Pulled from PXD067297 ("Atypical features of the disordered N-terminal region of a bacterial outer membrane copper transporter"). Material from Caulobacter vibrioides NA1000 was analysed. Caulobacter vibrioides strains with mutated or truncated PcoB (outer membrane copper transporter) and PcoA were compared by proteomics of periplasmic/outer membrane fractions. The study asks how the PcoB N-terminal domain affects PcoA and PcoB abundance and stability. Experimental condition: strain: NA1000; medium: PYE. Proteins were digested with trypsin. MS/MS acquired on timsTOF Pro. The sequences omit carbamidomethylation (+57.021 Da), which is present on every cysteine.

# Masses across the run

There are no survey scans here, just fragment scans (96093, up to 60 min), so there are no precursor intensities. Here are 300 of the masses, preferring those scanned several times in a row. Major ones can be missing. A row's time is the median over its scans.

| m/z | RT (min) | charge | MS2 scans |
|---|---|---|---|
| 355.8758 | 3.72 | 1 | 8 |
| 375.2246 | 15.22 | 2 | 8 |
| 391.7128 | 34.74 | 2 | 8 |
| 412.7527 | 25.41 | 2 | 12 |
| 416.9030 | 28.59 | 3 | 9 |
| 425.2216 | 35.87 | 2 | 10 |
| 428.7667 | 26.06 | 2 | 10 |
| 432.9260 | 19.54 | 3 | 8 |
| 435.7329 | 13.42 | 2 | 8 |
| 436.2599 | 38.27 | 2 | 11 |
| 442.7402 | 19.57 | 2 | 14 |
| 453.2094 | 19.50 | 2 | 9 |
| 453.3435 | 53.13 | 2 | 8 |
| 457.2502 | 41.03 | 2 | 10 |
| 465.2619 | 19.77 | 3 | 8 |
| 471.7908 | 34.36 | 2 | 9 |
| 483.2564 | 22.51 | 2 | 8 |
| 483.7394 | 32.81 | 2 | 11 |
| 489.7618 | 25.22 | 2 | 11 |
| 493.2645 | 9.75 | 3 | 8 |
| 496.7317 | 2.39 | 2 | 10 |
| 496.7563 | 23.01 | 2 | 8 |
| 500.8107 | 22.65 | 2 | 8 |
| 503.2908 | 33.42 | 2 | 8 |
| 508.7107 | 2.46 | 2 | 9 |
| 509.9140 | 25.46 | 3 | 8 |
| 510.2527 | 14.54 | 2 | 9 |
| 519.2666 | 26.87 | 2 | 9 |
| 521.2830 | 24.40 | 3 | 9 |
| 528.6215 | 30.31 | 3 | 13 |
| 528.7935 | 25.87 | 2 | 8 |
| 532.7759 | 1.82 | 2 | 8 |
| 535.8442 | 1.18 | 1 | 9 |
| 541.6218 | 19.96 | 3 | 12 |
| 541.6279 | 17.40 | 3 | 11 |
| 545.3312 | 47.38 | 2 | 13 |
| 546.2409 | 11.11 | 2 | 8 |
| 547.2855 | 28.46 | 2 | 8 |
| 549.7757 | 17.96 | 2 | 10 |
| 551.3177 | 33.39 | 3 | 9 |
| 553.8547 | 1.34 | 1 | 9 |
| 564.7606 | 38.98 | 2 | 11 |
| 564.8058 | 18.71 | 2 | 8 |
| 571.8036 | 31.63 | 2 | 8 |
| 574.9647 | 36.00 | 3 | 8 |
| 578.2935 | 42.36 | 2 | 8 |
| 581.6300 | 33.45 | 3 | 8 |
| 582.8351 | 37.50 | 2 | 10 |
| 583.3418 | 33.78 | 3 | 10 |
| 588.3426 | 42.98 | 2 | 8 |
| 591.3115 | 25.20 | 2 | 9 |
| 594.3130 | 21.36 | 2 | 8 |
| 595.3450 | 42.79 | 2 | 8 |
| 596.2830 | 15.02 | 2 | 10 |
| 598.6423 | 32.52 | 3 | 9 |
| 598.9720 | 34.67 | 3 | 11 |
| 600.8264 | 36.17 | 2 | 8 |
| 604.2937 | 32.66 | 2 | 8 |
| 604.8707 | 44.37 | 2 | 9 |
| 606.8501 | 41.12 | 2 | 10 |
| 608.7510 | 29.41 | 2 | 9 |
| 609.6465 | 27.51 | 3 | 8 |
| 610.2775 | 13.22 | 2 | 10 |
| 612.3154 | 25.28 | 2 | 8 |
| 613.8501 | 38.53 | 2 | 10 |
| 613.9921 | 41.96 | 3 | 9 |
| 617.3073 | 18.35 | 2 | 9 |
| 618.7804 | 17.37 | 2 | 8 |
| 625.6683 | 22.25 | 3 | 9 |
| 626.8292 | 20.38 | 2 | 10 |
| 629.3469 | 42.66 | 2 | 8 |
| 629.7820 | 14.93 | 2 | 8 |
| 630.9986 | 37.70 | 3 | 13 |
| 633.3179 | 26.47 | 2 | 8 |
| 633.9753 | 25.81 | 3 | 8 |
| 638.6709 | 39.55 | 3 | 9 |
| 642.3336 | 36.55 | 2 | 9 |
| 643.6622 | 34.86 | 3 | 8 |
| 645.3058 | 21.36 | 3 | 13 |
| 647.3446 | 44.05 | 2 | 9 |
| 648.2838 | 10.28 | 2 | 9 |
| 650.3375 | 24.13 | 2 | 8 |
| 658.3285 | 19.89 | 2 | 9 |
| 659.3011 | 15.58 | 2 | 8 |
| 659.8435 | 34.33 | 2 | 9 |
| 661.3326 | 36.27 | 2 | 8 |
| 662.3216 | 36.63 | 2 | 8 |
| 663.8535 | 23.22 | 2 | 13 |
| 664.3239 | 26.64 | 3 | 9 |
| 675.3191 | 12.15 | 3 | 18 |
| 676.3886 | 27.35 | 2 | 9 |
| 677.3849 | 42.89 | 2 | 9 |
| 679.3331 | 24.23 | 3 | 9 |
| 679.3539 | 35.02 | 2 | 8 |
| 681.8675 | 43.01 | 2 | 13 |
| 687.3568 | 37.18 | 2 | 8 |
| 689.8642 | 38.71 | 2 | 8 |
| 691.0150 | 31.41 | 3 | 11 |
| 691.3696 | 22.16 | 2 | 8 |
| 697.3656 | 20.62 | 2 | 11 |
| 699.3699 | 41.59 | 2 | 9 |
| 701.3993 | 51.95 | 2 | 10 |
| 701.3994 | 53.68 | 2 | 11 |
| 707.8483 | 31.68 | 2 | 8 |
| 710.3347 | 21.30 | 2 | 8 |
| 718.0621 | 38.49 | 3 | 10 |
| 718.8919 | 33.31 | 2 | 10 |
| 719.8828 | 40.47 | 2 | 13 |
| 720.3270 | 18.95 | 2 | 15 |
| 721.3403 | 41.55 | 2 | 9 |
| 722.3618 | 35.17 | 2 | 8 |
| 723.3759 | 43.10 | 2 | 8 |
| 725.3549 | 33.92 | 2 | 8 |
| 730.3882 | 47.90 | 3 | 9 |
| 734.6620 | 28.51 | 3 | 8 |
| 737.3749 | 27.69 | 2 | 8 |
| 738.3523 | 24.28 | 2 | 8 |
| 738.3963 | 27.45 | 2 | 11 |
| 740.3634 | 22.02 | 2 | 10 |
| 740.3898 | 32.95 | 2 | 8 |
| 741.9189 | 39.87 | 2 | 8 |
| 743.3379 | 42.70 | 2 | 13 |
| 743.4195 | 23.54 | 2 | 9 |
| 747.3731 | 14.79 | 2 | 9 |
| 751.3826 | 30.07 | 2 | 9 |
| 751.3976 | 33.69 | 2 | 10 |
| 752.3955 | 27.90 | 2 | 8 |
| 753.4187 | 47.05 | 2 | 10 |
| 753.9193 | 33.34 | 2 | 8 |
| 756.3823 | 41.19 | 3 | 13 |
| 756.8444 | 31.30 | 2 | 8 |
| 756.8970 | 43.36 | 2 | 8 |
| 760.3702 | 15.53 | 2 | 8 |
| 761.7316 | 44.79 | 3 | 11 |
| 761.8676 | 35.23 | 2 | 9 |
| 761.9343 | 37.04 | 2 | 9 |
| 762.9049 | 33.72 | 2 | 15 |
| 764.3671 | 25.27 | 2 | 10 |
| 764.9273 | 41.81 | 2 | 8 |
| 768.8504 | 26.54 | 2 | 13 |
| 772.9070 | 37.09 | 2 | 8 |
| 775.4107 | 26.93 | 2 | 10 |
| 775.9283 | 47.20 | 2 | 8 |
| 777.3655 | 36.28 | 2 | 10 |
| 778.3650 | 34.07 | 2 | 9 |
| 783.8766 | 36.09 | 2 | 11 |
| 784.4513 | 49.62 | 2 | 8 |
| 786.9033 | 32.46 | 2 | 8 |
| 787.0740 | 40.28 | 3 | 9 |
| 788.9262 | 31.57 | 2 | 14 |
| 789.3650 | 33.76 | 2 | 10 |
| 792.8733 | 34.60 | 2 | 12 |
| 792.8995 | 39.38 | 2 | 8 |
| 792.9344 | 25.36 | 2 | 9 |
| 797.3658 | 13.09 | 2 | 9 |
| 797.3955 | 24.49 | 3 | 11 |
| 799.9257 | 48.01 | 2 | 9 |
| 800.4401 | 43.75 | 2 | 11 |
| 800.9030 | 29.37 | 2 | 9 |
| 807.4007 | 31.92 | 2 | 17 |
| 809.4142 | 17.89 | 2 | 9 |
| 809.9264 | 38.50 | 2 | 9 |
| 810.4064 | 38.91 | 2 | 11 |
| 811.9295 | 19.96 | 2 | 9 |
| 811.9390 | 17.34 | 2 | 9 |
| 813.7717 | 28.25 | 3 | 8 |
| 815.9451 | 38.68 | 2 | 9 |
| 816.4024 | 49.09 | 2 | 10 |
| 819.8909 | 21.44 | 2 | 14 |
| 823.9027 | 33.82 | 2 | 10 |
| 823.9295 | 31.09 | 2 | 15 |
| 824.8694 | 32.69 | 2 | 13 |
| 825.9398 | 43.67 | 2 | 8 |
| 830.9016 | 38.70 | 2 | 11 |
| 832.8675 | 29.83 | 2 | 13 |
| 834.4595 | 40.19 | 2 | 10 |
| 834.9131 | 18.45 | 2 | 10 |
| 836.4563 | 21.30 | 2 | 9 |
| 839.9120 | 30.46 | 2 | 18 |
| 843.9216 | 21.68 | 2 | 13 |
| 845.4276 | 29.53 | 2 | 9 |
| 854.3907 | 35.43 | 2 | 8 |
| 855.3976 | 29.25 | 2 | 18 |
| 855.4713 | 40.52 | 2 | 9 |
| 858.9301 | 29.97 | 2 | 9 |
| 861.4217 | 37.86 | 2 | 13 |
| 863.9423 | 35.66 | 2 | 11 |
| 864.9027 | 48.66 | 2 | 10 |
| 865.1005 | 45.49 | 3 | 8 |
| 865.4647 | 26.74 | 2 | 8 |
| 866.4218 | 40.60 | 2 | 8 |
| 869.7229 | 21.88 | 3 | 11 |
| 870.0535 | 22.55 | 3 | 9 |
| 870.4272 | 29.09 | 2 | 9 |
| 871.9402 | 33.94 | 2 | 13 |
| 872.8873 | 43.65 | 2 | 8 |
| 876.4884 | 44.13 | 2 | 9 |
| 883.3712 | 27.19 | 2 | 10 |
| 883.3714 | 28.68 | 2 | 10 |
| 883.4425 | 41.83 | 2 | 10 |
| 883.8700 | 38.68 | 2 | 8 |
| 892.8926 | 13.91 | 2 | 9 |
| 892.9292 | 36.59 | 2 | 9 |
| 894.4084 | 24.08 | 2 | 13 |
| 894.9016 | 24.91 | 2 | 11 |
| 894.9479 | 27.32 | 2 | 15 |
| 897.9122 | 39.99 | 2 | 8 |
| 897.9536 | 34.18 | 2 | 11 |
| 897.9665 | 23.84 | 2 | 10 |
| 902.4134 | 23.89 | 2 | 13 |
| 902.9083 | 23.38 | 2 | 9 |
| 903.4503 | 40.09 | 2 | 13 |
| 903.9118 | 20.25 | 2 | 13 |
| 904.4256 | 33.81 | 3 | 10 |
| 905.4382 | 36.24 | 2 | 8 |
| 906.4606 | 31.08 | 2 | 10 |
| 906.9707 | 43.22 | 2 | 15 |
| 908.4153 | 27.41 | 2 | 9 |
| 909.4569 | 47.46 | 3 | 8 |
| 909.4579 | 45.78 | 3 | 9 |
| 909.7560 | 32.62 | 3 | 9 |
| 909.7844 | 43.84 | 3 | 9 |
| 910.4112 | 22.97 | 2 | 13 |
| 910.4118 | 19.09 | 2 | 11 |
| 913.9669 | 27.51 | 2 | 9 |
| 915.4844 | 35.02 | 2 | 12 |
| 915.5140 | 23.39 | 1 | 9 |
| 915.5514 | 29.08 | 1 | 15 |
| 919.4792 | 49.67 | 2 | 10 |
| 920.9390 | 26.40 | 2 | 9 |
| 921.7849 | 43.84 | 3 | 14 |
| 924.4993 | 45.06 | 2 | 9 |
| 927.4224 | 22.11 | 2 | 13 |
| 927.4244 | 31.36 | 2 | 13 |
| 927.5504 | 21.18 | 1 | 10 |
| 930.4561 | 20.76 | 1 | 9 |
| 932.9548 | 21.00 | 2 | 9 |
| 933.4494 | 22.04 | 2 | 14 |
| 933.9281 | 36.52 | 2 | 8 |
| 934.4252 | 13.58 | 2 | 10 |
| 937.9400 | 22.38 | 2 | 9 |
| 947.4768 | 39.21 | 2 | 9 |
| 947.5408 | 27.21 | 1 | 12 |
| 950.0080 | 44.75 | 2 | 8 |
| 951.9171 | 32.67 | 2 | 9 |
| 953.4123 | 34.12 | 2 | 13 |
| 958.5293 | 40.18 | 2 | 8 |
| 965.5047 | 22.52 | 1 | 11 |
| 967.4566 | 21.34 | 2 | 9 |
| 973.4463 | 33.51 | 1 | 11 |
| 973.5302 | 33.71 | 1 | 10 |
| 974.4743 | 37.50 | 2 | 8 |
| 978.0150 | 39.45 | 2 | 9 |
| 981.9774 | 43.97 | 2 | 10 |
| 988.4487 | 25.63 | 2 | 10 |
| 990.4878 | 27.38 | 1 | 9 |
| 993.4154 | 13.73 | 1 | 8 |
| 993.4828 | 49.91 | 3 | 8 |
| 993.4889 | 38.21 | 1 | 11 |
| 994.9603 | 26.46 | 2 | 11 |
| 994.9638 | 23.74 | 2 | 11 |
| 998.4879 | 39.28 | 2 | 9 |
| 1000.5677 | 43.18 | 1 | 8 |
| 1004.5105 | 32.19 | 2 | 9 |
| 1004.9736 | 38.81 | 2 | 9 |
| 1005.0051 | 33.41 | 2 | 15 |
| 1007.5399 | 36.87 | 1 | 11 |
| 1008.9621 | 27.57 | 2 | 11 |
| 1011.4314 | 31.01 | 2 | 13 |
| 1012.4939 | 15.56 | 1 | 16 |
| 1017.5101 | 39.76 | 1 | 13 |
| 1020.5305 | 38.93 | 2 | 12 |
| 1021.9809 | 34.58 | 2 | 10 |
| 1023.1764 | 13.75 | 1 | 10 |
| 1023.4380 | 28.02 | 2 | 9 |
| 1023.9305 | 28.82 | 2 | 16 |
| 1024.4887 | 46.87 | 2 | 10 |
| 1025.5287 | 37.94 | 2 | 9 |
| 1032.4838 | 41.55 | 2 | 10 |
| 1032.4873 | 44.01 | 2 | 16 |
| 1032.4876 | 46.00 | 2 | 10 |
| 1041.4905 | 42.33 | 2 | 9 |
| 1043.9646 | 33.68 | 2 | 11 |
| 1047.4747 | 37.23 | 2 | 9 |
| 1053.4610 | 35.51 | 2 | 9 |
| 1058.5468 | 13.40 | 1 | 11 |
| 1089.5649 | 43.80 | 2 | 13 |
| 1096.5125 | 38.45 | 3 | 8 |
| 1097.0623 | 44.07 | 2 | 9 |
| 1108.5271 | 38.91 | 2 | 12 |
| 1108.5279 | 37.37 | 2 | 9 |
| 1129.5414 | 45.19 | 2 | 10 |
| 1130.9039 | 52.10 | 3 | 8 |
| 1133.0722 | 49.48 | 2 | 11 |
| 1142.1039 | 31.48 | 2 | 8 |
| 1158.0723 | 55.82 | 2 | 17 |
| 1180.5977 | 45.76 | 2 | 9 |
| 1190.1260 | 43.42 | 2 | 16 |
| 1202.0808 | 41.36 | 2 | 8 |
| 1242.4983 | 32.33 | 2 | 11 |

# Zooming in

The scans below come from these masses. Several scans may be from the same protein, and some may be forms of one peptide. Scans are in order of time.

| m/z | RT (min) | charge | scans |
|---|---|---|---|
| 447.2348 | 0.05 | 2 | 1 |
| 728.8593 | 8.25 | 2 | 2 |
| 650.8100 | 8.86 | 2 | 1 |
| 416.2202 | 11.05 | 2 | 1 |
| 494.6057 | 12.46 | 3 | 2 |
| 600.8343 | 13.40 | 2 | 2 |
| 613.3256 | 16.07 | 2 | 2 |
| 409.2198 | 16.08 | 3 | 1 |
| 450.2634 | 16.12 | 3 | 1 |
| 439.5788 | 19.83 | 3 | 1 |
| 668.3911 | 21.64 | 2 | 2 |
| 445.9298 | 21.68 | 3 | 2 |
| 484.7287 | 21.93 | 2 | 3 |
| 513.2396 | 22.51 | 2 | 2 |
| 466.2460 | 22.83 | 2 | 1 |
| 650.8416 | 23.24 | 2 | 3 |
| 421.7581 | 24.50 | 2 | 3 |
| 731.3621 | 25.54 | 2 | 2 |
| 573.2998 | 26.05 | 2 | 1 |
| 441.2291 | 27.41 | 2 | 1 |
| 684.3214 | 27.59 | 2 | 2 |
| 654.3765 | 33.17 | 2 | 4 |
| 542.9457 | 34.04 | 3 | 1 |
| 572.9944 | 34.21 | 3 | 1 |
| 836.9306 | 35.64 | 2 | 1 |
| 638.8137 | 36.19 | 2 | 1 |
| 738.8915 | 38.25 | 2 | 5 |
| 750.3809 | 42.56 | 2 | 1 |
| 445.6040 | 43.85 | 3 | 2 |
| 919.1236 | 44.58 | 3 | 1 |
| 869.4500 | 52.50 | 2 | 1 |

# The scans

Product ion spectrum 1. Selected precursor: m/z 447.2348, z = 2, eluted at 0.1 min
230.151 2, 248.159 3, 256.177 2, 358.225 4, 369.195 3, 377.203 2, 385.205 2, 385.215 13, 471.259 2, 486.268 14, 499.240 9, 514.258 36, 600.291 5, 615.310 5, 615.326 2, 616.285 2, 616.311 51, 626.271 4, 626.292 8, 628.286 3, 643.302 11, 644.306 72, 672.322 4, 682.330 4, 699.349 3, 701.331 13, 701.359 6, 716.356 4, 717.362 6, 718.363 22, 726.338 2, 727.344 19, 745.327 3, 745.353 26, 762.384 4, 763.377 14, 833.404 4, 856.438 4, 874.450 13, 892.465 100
Interpretation: ALYWQGR (prob. 60%)
Peak assignments:
644.306 b5-H2O+
701.331 b6-H2O+

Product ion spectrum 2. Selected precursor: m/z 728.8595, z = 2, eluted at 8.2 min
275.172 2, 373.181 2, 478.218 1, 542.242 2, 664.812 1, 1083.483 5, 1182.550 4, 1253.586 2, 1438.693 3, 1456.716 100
Interpretation: RTDHGETSAQVAGK (prob. 90%)
Peak assignments:
275.172 y3+
373.181 b3+
478.218 b9++
1083.483 b10+
542.242 b10++
1182.550 b11+
1253.586 b12+
1456.716 parent+

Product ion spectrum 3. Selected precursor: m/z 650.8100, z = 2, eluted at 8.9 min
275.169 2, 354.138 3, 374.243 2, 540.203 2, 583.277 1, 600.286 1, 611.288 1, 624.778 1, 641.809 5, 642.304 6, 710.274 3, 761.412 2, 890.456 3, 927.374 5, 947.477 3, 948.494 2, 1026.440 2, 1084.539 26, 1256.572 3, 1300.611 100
Against scan 2, the neutral mass is about 156.10 Da lighter. Shared peaks include that scan's y3+. Moved by the same mass: scan 2's b10+ to 927.374 (b9+ here), b11+ to 1026.440 (b10+ here).
Interpretation: TDHGETSAQVAGK (prob. 99%)
Peak assignments:
275.169 y3+
374.243 y4+
761.412 y8+
890.456 y9+
947.477 y10+
1084.539 y11+
600.286 y12++
354.138 b3+
540.203 b5+
927.374 b9+
1026.440 b10+
710.274 b7-H2O+
641.809 parent-H2O++
642.304 parent-NH3++
1300.611 parent+

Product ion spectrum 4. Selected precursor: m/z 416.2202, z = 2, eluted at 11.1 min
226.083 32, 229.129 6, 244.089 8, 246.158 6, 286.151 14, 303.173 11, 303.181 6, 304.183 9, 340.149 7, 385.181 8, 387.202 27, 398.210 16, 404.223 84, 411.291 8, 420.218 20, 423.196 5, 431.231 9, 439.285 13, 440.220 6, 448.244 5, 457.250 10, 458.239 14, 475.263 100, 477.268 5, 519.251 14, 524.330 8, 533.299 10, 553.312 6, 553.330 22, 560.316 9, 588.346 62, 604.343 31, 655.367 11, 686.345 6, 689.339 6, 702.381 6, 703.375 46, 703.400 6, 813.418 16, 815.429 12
Interpretation: QDLATGAR (prob. 99%)
Peak assignments:
246.158 y2+
303.181 y3+
404.223 y4+
475.263 y5+
588.346 y6+
703.375 y7+
244.089 b2+
229.129 y2-NH3+
286.151 y3-NH3+
387.202 y4-NH3+
457.250 y5-H2O+
458.239 y5-NH3+
686.345 y7-NH3+
226.083 b2-H2O+
340.149 b3-NH3+

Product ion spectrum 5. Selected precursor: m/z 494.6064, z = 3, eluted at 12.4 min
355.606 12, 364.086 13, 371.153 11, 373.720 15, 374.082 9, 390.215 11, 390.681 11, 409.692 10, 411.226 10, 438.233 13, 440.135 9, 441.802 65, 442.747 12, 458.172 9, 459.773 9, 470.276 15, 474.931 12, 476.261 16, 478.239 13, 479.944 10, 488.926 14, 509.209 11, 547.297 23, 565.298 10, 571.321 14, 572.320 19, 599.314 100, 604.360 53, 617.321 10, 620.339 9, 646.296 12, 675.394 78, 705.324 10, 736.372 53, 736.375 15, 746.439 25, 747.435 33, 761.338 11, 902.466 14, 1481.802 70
Interpretation: RIEAEHAAGRPFK (prob. 90%)
Peak assignments:
604.360 y5+
675.394 y6+
746.439 y7+
373.720 y7++
470.276 b4+
599.314 b5+
736.375 b6+
571.321 a5+
488.926 parent-NH3+++
1481.802 parent+

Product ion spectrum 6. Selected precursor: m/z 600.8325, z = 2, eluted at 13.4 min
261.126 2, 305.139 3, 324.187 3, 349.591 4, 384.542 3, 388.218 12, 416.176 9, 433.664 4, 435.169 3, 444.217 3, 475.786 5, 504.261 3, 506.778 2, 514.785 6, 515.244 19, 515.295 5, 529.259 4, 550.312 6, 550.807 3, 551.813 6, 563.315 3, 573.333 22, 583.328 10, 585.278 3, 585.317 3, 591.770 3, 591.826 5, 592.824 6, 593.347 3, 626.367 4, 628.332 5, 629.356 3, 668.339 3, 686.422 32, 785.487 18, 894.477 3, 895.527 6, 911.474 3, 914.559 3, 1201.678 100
Interpretation: TADQVLGKPGSK (prob. 99%)
Peak assignments:
388.218 y4+
573.333 y6+
686.422 y7+
785.487 y8+
514.785 y10++
550.312 y11++
416.176 b4+
515.244 b5+
628.332 b6+
895.527 y9-H2O+
591.826 parent-H2O++

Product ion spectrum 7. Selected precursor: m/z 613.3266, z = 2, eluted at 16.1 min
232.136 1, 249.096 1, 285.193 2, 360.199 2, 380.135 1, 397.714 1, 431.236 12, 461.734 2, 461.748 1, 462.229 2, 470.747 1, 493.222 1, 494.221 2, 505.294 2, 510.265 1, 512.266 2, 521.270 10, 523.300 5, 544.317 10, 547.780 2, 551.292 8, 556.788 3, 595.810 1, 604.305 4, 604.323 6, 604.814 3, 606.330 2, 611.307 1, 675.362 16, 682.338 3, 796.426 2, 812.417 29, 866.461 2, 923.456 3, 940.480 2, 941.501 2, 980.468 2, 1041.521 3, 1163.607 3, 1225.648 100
Interpretation: LATQHMIAQGR (prob. 99%)
Peak assignments:
360.199 y3+
431.236 y4+
544.317 y5+
675.362 y6+
812.417 y7+
940.480 y8+
470.747 y8++
1041.521 y9+
521.270 y9++
556.788 y10++
551.292 b5+
682.338 b6+
866.461 b8+
923.456 y8-NH3+
462.229 y8-NH3++
512.266 y9-H2O++
547.780 y10-H2O++
523.300 a5+
604.323 parent-H2O++
604.814 parent-NH3++
1225.648 parent+

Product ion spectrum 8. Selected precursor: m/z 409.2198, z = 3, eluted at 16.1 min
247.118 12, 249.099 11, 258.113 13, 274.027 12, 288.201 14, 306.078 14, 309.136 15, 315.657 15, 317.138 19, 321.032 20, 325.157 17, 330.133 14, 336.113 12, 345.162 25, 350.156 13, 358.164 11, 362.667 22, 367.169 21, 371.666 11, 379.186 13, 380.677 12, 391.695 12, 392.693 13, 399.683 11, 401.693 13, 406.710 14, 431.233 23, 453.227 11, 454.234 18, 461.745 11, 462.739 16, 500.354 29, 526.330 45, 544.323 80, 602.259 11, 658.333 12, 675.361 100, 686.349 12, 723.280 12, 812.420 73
The same neutral mass as scan 7, at another charge and at about the same time. Recurring here: scan 7's y4+, y5+, y6+ and y7+.
Interpretation: LATQHMIAQGR (prob. 90%)
Peak assignments:
431.233 y4+
544.323 y5+
675.361 y6+
812.420 y7+
406.710 y7++
658.333 y6-NH3+
453.227 HMIA internal

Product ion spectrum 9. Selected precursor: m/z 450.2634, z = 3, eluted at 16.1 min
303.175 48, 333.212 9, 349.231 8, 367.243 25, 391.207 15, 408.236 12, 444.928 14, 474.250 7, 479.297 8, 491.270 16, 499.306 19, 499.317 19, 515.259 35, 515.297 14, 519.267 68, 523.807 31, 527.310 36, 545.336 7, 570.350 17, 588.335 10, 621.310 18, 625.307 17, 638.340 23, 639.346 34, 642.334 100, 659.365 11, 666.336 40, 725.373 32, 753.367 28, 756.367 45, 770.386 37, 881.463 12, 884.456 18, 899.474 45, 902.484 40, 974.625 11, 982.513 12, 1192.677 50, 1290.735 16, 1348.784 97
Interpretation: RPIPLTRPDQR (prob. 90%)
Peak assignments:
303.175 y2+
515.259 y4+
1192.677 y10+
367.243 b3+
523.807 b9++
349.231 b3-H2O+
515.297 b9-NH3++
1348.784 parent+

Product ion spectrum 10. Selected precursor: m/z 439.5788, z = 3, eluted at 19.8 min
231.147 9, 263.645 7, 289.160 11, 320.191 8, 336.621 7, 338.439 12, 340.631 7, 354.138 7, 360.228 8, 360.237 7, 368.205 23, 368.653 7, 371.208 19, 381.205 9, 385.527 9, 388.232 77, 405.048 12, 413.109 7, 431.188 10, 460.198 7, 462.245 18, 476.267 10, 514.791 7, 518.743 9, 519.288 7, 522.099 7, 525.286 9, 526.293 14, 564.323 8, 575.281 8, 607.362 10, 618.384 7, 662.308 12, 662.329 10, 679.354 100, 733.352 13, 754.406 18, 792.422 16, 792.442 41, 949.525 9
Interpretation: RPNPVDLHVGGR (prob. 99%)
Peak assignments:
289.160 y3+
388.232 y4+
525.286 y5+
949.525 y9+
368.205 b3+
564.323 b5+
679.354 b6+
792.442 b7+
514.791 b9++
371.208 y4-NH3+
662.329 b6-NH3+

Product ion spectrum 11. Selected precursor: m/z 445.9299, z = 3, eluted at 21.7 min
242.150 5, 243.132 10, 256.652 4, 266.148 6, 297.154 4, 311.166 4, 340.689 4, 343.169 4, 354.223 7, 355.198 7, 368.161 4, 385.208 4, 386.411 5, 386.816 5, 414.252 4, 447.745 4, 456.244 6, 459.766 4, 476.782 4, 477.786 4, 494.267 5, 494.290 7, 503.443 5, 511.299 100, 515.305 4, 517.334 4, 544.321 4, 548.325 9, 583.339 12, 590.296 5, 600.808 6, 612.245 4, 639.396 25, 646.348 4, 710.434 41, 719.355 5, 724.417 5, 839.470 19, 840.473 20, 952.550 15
Interpretation: AVAAALEAKPPAAR (prob. 99%)
Peak assignments:
414.252 y4+
511.299 y5+
639.396 y6+
710.434 y7+
839.470 y8+
952.550 y9+
476.782 y9++
583.339 y12++
242.150 b3+
494.267 y5-NH3+
243.132 LE internal
266.148 PPA internal
385.208 AALE internal
840.473 y8+ iso1

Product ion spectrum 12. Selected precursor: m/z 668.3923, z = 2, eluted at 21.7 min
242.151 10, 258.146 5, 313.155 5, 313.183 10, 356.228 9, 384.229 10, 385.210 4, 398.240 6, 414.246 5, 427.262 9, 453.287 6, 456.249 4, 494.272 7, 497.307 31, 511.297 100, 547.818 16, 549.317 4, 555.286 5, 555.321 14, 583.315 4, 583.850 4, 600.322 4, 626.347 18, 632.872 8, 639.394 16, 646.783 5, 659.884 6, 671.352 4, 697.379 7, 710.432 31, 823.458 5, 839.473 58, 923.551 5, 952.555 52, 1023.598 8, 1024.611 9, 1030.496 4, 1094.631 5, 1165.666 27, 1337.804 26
Same neutral mass as scan 11, in a different charge state and at about the same time. Recurring here: that scan's b3+, y4+, y5+, y6+, y7+, y8+ and y9+.
Interpretation: AVAAALEAKPPAAR (prob. 99%)
Peak assignments:
414.246 y4+
511.297 y5+
639.394 y6+
710.432 y7+
839.473 y8+
952.555 y9+
1023.598 y10+
1094.631 y11+
547.818 y11++
1165.666 y12+
632.872 y13++
242.151 b3+
313.183 b4+
384.229 b5+
497.307 b6+
626.347 b7+
697.379 b8+
494.272 y5-NH3+
356.228 a5+
659.884 parent-NH3++
385.210 AALE internal

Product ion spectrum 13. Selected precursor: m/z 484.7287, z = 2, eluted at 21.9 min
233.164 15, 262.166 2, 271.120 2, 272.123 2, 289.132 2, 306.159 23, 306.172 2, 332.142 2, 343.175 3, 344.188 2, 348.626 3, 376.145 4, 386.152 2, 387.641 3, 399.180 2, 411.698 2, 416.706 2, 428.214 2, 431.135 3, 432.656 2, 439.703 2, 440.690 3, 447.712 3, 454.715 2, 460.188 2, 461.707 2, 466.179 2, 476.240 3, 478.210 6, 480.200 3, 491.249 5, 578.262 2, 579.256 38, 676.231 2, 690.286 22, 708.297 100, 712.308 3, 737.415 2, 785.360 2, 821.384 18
Interpretation: FIETGDMR (prob. 99%)
Peak assignments:
306.159 y2+
478.210 y4+
579.256 y5+
708.297 y6+
821.384 y7+
491.249 b4+
289.132 y2-NH3+
690.286 y6-H2O+
233.164 a2+

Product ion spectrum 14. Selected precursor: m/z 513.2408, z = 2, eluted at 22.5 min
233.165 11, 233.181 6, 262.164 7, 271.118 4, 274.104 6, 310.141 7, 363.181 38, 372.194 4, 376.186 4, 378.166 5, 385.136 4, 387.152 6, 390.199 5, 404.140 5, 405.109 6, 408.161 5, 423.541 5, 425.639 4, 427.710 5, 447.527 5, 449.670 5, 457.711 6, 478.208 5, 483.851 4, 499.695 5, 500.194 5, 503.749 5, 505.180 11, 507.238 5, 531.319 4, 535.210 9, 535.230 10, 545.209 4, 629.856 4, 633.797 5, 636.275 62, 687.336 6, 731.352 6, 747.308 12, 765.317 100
Relative to scan 13, the neutral mass is about 57.02 Da heavier. Moved by the same mass: that scan's y2+ to 363.181 (y3+ here), y4+ to 535.230 (y5+ here), y5+ to 636.275 (y6+ here), y6+ to 765.317 (y7+ here).
Interpretation: FIETGDMRG (prob. 99%)
Peak assignments:
363.181 y3+
478.208 y4+
535.230 y5+
636.275 y6+
765.317 y7+
390.199 b3+
747.308 y7-H2O+
372.194 b3-H2O+
233.165 a2+
274.104 TGD internal

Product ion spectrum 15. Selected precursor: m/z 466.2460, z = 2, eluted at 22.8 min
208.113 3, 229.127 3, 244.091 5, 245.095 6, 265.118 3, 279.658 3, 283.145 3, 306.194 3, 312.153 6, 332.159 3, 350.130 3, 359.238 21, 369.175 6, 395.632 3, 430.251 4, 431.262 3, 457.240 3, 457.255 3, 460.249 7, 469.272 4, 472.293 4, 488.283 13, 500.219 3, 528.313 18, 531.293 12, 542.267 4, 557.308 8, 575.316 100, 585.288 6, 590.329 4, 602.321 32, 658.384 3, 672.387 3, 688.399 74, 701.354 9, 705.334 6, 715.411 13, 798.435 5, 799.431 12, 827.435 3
Interpretation: DQISELAR (prob. 99%)
Peak assignments:
359.238 y3+
488.283 y4+
575.316 y5+
688.399 y6+
244.091 b2+
229.127 y2-NH3+
557.308 y5-H2O+
799.431 y7-NH3+
457.240 parent-H2O++

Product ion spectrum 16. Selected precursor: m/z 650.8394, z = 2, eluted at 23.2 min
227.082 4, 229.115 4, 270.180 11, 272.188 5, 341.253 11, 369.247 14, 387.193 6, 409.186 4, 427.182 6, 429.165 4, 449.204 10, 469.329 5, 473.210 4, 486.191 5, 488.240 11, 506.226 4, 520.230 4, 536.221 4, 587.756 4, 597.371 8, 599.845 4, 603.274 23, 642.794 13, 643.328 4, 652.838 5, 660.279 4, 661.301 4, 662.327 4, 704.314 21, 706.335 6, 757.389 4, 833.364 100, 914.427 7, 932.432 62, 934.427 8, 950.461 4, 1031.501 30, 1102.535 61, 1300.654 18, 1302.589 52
Interpretation: VVAVVETDTPDR (prob. 99%)
Peak assignments:
387.193 y3+
488.240 y4+
603.274 y5+
704.314 y6+
833.364 y7+
932.432 y8+
1031.501 y9+
1102.535 y10+
270.180 b3+
369.247 b4+
597.371 b6+
914.427 y8-H2O+
341.253 a4+

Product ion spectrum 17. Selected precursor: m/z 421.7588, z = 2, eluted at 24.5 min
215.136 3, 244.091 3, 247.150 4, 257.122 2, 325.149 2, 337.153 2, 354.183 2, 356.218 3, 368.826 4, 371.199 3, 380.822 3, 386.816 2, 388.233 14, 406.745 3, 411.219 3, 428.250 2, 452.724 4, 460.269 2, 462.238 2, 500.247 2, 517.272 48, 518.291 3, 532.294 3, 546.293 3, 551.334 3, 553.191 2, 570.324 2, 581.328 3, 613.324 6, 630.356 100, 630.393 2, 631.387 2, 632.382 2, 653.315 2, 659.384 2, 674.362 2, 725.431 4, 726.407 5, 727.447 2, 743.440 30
Interpretation: VILEVNR (prob. 99%)
Peak assignments:
388.233 y3+
517.272 y4+
630.356 y5+
743.440 y6+
371.199 y3-NH3+
500.247 y4-NH3+
613.324 y5-NH3+
725.431 y6-H2O+
726.407 y6-NH3+
356.218 ILE internal

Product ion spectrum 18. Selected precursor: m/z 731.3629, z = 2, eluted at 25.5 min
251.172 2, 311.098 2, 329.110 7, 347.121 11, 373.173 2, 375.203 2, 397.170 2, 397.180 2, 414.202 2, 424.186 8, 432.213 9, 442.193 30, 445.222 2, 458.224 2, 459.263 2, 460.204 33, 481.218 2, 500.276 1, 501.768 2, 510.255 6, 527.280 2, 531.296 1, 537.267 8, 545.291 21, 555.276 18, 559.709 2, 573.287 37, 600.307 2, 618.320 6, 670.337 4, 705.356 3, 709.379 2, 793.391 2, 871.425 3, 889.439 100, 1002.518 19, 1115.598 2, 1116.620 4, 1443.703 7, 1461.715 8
Interpretation: SDGSLIPSSSVGNNK (prob. 99%)
Peak assignments:
375.203 y3+
432.213 y4+
531.296 y5+
618.320 y6+
705.356 y7+
889.439 y9+
445.222 y9++
1002.518 y10+
501.768 y10++
1115.598 y11+
347.121 b4+
460.204 b5+
573.287 b6+
670.337 b7+
600.307 y6-H2O+
871.425 y9-H2O+
329.110 b4-H2O+
442.193 b5-H2O+
555.276 b6-H2O+
545.291 a6+
1461.715 parent+
373.173 DGSL internal
458.224 PSSSV internal

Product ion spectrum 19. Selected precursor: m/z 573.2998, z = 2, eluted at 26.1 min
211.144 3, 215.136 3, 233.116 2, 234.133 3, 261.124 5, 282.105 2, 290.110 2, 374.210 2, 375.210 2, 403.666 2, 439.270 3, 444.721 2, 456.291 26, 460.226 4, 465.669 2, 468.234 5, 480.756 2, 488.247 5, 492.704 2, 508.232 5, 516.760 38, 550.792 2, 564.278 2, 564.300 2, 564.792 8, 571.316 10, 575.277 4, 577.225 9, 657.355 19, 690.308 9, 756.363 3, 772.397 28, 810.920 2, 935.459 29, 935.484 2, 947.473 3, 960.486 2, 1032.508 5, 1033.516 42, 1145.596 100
Interpretation: LPYNSDPIAR (prob. 99%)
Peak assignments:
456.291 y4+
571.316 y5+
772.397 y7+
935.459 y8+
468.234 y8++
1032.508 y9+
516.760 y9++
211.144 b2+
374.210 b3+
488.247 b4+
575.277 b5+
690.308 b6+
439.270 y4-NH3+
564.300 parent-H2O++
564.792 parent-NH3++
1145.596 parent+
261.124 PY internal
577.225 PYNSD internal

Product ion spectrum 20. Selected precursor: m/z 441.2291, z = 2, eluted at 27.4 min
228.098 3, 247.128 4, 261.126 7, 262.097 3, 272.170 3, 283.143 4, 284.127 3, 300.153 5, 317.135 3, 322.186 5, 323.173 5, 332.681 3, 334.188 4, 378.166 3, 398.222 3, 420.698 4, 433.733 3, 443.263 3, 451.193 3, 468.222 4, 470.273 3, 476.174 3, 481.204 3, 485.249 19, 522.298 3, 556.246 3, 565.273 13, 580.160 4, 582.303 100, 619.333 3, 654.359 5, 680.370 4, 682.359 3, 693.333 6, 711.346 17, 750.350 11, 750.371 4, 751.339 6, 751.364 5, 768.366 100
Interpretation: IGEPYFR (prob. 99%)
Peak assignments:
322.186 y2+
485.249 y3+
582.303 y4+
711.346 y5+
768.366 y6+
300.153 b3+
468.222 y3-NH3+
565.273 y4-NH3+
283.143 y4-NH3++
693.333 y5-H2O+
750.350 y6-H2O+
751.339 y6-NH3+

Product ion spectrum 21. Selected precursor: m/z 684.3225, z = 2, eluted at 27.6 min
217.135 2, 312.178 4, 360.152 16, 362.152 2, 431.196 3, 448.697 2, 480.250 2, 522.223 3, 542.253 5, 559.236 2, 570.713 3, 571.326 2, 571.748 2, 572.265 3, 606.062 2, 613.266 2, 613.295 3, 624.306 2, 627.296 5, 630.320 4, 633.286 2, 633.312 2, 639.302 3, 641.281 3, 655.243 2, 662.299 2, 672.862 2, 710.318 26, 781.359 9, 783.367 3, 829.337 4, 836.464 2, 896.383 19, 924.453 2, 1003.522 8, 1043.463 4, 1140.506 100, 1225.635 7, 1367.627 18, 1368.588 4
Interpretation: NLPFDAPGEDHR (prob. 99%)
Peak assignments:
312.178 y2+
613.266 y5+
710.318 y6+
781.359 y7+
896.383 y8+
448.697 y8++
1043.463 y9+
522.223 y9++
1140.506 y10+
627.296 y11++
641.281 b6-NH3+
1367.627 parent+
360.152 PFD internal

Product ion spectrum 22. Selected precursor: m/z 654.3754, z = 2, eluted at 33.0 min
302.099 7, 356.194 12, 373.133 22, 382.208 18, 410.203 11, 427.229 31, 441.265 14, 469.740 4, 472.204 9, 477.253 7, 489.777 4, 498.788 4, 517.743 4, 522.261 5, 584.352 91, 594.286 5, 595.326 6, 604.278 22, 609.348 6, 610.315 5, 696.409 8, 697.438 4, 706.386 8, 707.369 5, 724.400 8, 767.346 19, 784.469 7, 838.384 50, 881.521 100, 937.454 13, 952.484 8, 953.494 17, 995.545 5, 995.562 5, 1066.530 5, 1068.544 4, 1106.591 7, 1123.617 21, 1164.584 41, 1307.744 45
Interpretation: ALAGNPSIPQALR (prob. 99%)
Peak assignments:
584.352 y5+
697.438 y6+
784.469 y7+
881.521 y8+
441.265 y8++
995.562 y9+
1123.617 y11+
427.229 b5+
724.400 b8+
489.777 y9-NH3++
1106.591 y11-NH3+
410.203 b5-NH3+
594.286 b7-NH3+
706.386 b8-H2O+
707.369 b8-NH3+
696.409 a8+
1307.744 parent+
356.194 LAGN internal
Likely also present: DADAVAYWDAGR/2 at m/z 655.29, with b3+ 302.099, b4+ 373.133, b5+ 472.204, y6+ 767.346, y7+ 838.384, y8+ 937.454

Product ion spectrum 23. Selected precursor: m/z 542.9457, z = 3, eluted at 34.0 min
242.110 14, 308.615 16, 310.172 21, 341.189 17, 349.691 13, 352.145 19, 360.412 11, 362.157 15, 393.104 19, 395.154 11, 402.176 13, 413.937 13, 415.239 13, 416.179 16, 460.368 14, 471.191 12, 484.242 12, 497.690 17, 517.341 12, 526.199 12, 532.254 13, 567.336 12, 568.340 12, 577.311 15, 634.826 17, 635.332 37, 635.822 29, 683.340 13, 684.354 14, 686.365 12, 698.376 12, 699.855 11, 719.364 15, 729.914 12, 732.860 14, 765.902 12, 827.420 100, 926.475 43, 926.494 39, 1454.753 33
Interpretation: TASVDNIVEMHAAIR (prob. 99%)
Peak assignments:
567.336 y5+
698.376 y6+
349.691 y6++
827.420 y7+
926.494 y8+
577.311 y10++
634.826 y11++
684.354 y12++
1454.753 y13+
719.364 y13-NH3++
242.110 b3-H2O+
683.340 b7-H2O+
416.179 SVDN internal

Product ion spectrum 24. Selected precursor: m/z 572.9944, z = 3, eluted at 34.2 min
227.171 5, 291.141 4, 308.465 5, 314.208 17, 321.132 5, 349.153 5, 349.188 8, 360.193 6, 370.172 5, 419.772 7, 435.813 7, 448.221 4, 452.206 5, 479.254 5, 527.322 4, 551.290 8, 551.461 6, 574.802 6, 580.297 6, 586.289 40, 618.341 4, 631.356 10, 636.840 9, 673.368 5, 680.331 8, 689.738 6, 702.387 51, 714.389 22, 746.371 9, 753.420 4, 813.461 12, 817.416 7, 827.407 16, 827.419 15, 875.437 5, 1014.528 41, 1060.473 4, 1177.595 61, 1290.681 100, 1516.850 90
Interpretation: TVLILYGGSVKPENAR (prob. 99%)
Peak assignments:
586.289 y5+
714.389 y6+
813.461 y7+
479.254 y9++
1014.528 y10+
1177.595 y11+
1290.681 y12+
702.387 y13++
1516.850 y14+
314.208 b3+
349.188 y6-NH3++
580.297 y11-H2O++
636.840 y12-H2O++

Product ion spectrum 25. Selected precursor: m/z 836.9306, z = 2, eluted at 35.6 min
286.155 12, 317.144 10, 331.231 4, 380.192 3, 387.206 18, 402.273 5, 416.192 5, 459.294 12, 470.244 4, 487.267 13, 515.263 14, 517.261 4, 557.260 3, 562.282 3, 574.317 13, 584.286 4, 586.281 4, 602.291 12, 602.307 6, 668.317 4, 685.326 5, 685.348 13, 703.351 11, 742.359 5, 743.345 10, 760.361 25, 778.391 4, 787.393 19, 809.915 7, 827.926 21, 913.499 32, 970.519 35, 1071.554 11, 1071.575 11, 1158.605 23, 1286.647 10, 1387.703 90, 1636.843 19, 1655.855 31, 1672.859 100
Interpretation: VWTGASTGPELDGALAK (prob. 99%)
Peak assignments:
331.231 y3+
402.273 y4+
459.294 y5+
574.317 y6+
913.499 y9+
970.519 y10+
1071.575 y11+
1158.605 y12+
1286.647 y14+
1387.703 y15+
787.393 y16++
286.155 b2+
387.206 b3+
515.263 b5+
602.291 b6+
703.351 b7+
760.361 b8+
685.348 y15-H2O++
778.391 y16-H2O++
584.286 b6-H2O+
685.326 b7-H2O+
742.359 b8-H2O+
487.267 a5+
827.926 parent-H2O++
1672.859 parent+
317.144 TGAS internal
416.192 WTGA internal

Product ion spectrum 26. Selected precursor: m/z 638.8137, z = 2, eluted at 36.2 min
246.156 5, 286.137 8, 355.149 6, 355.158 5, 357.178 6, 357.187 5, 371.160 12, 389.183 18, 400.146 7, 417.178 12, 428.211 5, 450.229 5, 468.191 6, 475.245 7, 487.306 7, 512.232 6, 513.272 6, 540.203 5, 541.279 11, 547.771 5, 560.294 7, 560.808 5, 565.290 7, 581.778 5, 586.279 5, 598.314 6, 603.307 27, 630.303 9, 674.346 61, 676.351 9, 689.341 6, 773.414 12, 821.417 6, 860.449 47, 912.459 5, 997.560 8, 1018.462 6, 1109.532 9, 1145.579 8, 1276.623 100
Interpretation: MN[Deamidated]GLSVALDEAR (prob. 98%)
Peak assignments:
246.156 y2+
603.307 y5+
674.346 y6+
773.414 y7+
860.449 y8+
1145.579 y11+
417.178 b4+
357.187 y3-H2O+
586.279 y5-NH3+
389.183 a4+
630.303 parent-NH3++
1276.623 parent+
286.137 N[Deamidated]GL internal

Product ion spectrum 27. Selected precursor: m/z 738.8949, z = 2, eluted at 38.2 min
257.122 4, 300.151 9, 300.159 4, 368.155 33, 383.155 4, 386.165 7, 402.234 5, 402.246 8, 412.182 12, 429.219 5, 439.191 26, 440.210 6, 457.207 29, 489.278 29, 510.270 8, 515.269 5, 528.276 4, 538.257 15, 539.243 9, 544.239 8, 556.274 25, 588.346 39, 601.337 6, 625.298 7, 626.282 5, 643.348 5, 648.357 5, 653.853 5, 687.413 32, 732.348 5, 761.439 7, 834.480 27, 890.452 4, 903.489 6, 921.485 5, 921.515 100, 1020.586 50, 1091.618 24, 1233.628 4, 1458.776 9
Interpretation: EAGQAVSFVVSQVR (prob. 99%)
Peak assignments:
402.246 y3+
489.278 y4+
588.346 y5+
687.413 y6+
834.480 y7+
921.515 y8+
1020.586 y9+
1091.618 y10+
386.165 b4+
457.207 b5+
556.274 b6+
601.337 y11-H2O++
368.155 b4-H2O+
439.191 b5-H2O+
538.257 b6-H2O+
539.243 b6-NH3+
625.298 b7-H2O+
626.282 b7-NH3+
528.276 a6+
257.122 AGQ internal

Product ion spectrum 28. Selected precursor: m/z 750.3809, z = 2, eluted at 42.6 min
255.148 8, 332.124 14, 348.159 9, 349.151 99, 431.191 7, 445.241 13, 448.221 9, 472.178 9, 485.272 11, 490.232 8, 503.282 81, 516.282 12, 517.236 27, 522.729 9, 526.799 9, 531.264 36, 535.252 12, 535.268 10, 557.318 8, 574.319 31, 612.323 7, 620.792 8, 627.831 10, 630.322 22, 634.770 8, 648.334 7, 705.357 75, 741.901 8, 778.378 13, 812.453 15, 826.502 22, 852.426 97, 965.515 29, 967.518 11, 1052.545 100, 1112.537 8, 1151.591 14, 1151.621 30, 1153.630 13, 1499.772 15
Interpretation: NAYVSIFMAPSTAK (prob. 99%)
Peak assignments:
503.282 y5+
574.319 y6+
705.357 y7+
852.426 y8+
965.515 y9+
1052.545 y10+
1151.621 y11+
349.151 b3+
448.221 b4+
535.252 b5+
648.334 b6+
485.272 y5-H2O+
332.124 b3-NH3+
431.191 b4-NH3+
517.236 b5-H2O+
630.322 b6-H2O+
778.378 b7-NH3+

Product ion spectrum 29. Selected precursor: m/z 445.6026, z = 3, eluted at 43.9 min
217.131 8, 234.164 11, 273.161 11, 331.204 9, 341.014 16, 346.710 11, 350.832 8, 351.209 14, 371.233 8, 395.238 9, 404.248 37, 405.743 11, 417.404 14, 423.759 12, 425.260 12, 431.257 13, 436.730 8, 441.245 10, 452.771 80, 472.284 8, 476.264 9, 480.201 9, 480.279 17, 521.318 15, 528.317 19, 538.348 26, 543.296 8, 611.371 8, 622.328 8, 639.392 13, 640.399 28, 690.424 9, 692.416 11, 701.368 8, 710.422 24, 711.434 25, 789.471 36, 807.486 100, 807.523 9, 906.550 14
Interpretation: VAIFPPATLLHR (prob. 99%)
Peak assignments:
425.260 y3+
538.348 y4+
639.392 y5+
710.422 y6+
807.486 y7+
404.248 y7++
452.771 y8++
431.257 b4+
528.317 b5+
521.318 y4-NH3+
692.416 y6-H2O+
346.710 y6-H2O++
789.471 y7-H2O+
395.238 y7-H2O++
480.279 PPATL internal

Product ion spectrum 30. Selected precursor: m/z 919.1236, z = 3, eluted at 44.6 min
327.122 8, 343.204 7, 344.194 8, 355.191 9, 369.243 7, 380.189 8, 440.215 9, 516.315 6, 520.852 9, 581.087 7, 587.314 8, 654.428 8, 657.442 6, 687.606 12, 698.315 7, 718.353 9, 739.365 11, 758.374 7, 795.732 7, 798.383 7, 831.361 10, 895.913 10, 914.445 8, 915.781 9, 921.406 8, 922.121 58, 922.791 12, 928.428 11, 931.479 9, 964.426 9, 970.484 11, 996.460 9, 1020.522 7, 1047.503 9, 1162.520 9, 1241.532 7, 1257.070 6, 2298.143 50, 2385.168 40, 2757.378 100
Interpretation: EAGLSPYPELSAPAHFTIESAEPSVR (prob. 60%)
Peak assignments:
587.314 y5+
2298.143 y21+
2385.168 y22+
718.353 b7+
343.204 y3-H2O+
344.194 y3-NH3+
970.484 y9-NH3+
440.215 b5-H2O+

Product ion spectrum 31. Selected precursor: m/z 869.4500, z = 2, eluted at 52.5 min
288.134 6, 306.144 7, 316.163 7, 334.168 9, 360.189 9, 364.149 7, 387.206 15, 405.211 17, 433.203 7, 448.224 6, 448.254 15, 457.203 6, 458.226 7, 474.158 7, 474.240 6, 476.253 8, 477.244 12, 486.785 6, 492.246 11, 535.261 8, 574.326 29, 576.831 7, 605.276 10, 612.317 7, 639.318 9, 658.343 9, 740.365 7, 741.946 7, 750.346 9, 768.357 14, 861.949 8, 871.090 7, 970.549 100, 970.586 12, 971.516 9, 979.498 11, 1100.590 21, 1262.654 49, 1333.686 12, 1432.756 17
Interpretation: AFSVAYEPLWAIGTGR (prob. 90%)
Peak assignments:
574.326 y6+
970.549 y9+
1262.654 y11+
1333.686 y12+
1432.756 y13+
306.144 b3+
405.211 b4+
476.253 b5+
639.318 b6+
768.357 b7+
316.163 y3-NH3+
658.343 y12-H2O++
288.134 b3-H2O+
387.206 b4-H2O+
750.346 b7-H2O+
448.254 a5+
740.365 a7+
364.149 AYE internal

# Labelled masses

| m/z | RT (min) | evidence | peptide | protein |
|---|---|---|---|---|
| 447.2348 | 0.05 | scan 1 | ALYWQGR (uncertain) | sdpA, if the peptide is right |
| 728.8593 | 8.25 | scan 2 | RTDHGETSAQVAGK | tpiA |
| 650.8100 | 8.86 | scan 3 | TDHGETSAQVAGK | tpiA |
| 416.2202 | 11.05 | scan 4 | QDLATGAR | LacI-family transcriptional regulator SucR (A0A0H3C7J3) |
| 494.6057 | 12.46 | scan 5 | RIEAEHAAGRPFK | Succinyl-CoA:coenzyme A transferase (A0A0H3CG62) |
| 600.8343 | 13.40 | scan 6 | TADQVLGKPGSK | Tat pathway signal protein (A0A0H3C433) |
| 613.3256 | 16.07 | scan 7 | LATQHMIAQGR | LacI-family transcriptional regulator SucR (A0A0H3C7J3) |
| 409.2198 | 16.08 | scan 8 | LATQHMIAQGR | LacI-family transcriptional regulator SucR (A0A0H3C7J3) |
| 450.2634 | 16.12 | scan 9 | RPIPLTRPDQR | Succinyl-CoA:coenzyme A transferase (A0A0H3CG62) |
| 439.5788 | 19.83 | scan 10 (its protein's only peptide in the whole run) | RPNPVDLHVGGR | HipB-related transcriptional regulatory protein (A0A0H3CB76) (rests on one peptide) |
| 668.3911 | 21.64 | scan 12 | AVAAALEAKPPAAR | tpiA |
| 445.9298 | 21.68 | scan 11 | AVAAALEAKPPAAR | tpiA |
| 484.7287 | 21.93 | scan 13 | FIETGDMR | Succinyl-CoA:coenzyme A transferase (A0A0H3CG62) |
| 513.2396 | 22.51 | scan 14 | FIETGDMRG | Succinyl-CoA:coenzyme A transferase (A0A0H3CG62) |
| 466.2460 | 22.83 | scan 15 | DQISELAR | LacI-family transcriptional regulator SucR (A0A0H3C7J3) |
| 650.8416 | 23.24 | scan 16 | VVAVVETDTPDR | Succinyl-CoA:coenzyme A transferase (A0A0H3CG62) |
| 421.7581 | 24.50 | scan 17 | VILEVNR | Succinyl-CoA:coenzyme A transferase (A0A0H3CG62) |
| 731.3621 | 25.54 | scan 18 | SDGSLIPSSSVGNNK | Succinyl-CoA:coenzyme A transferase (A0A0H3CG62) |
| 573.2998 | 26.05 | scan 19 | LPYNSDPIAR | Succinyl-CoA:coenzyme A transferase (A0A0H3CG62) |
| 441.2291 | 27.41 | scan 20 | IGEPYFR | Succinyl-CoA:coenzyme A transferase (A0A0H3CG62) |
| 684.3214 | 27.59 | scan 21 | NLPFDAPGEDHR | Succinyl-CoA:coenzyme A transferase (A0A0H3CG62) |
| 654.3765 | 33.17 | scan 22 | ALAGNPSIPQALR | LacI-family transcriptional regulator SucR (A0A0H3C7J3) |
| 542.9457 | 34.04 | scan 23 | TASVDNIVEMHAAIR | tpiA |
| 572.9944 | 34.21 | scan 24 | TVLILYGGSVKPENAR | tpiA |
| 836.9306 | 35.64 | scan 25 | VWTGASTGPELDGALAK | Succinyl-CoA:coenzyme A transferase (A0A0H3CG62) |
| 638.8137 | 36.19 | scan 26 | MN[Deamidated]GLSVALDEAR | tpiA |
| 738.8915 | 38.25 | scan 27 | EAGQAVSFVVSQVR | tpiA |
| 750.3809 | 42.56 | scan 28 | NAYVSIFMAPSTAK | Succinyl-CoA:coenzyme A transferase (A0A0H3CG62) |
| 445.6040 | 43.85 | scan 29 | VAIFPPATLLHR | tpiA |
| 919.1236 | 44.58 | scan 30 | EAGLSPYPELSAPAHFTIESAEPSVR (uncertain) | LacI-family transcriptional regulator SucR (A0A0H3C7J3), if the peptide is right |
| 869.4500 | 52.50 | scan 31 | AFSVAYEPLWAIGTGR | tpiA |

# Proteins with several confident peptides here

- Scans 2, 3, 11, 12, 23, 24, 26, 27, 29 and 31: 9 peptides of Triosephosphate isomerase (tpiA, Q9A733). These scans cover residues 18-55, 105-118, 141-154, 165-195 and 208-223 of its 253 residues.
- Scans 4, 7, 8, 15 and 22: 4 peptides of LacI-family transcriptional regulator SucR (CCNA_01195, A0A0H3C7J3). These scans cover residues 32-52, 182-192 and 305-312 of its 341 residues. Scan 30 may belong here too.
- Scans 5, 9, 13, 14, 16, 17, 18, 19, 20, 21, 25 and 28: 12 peptides of Succinyl-CoA:coenzyme A transferase (CCNA_03840, A0A0H3CG62). These scans cover residues 62-74, 77-93, 101-110, 152-166, 175-181, 204-221, 227-250, 405-418 and 506-514 of its 514 residues.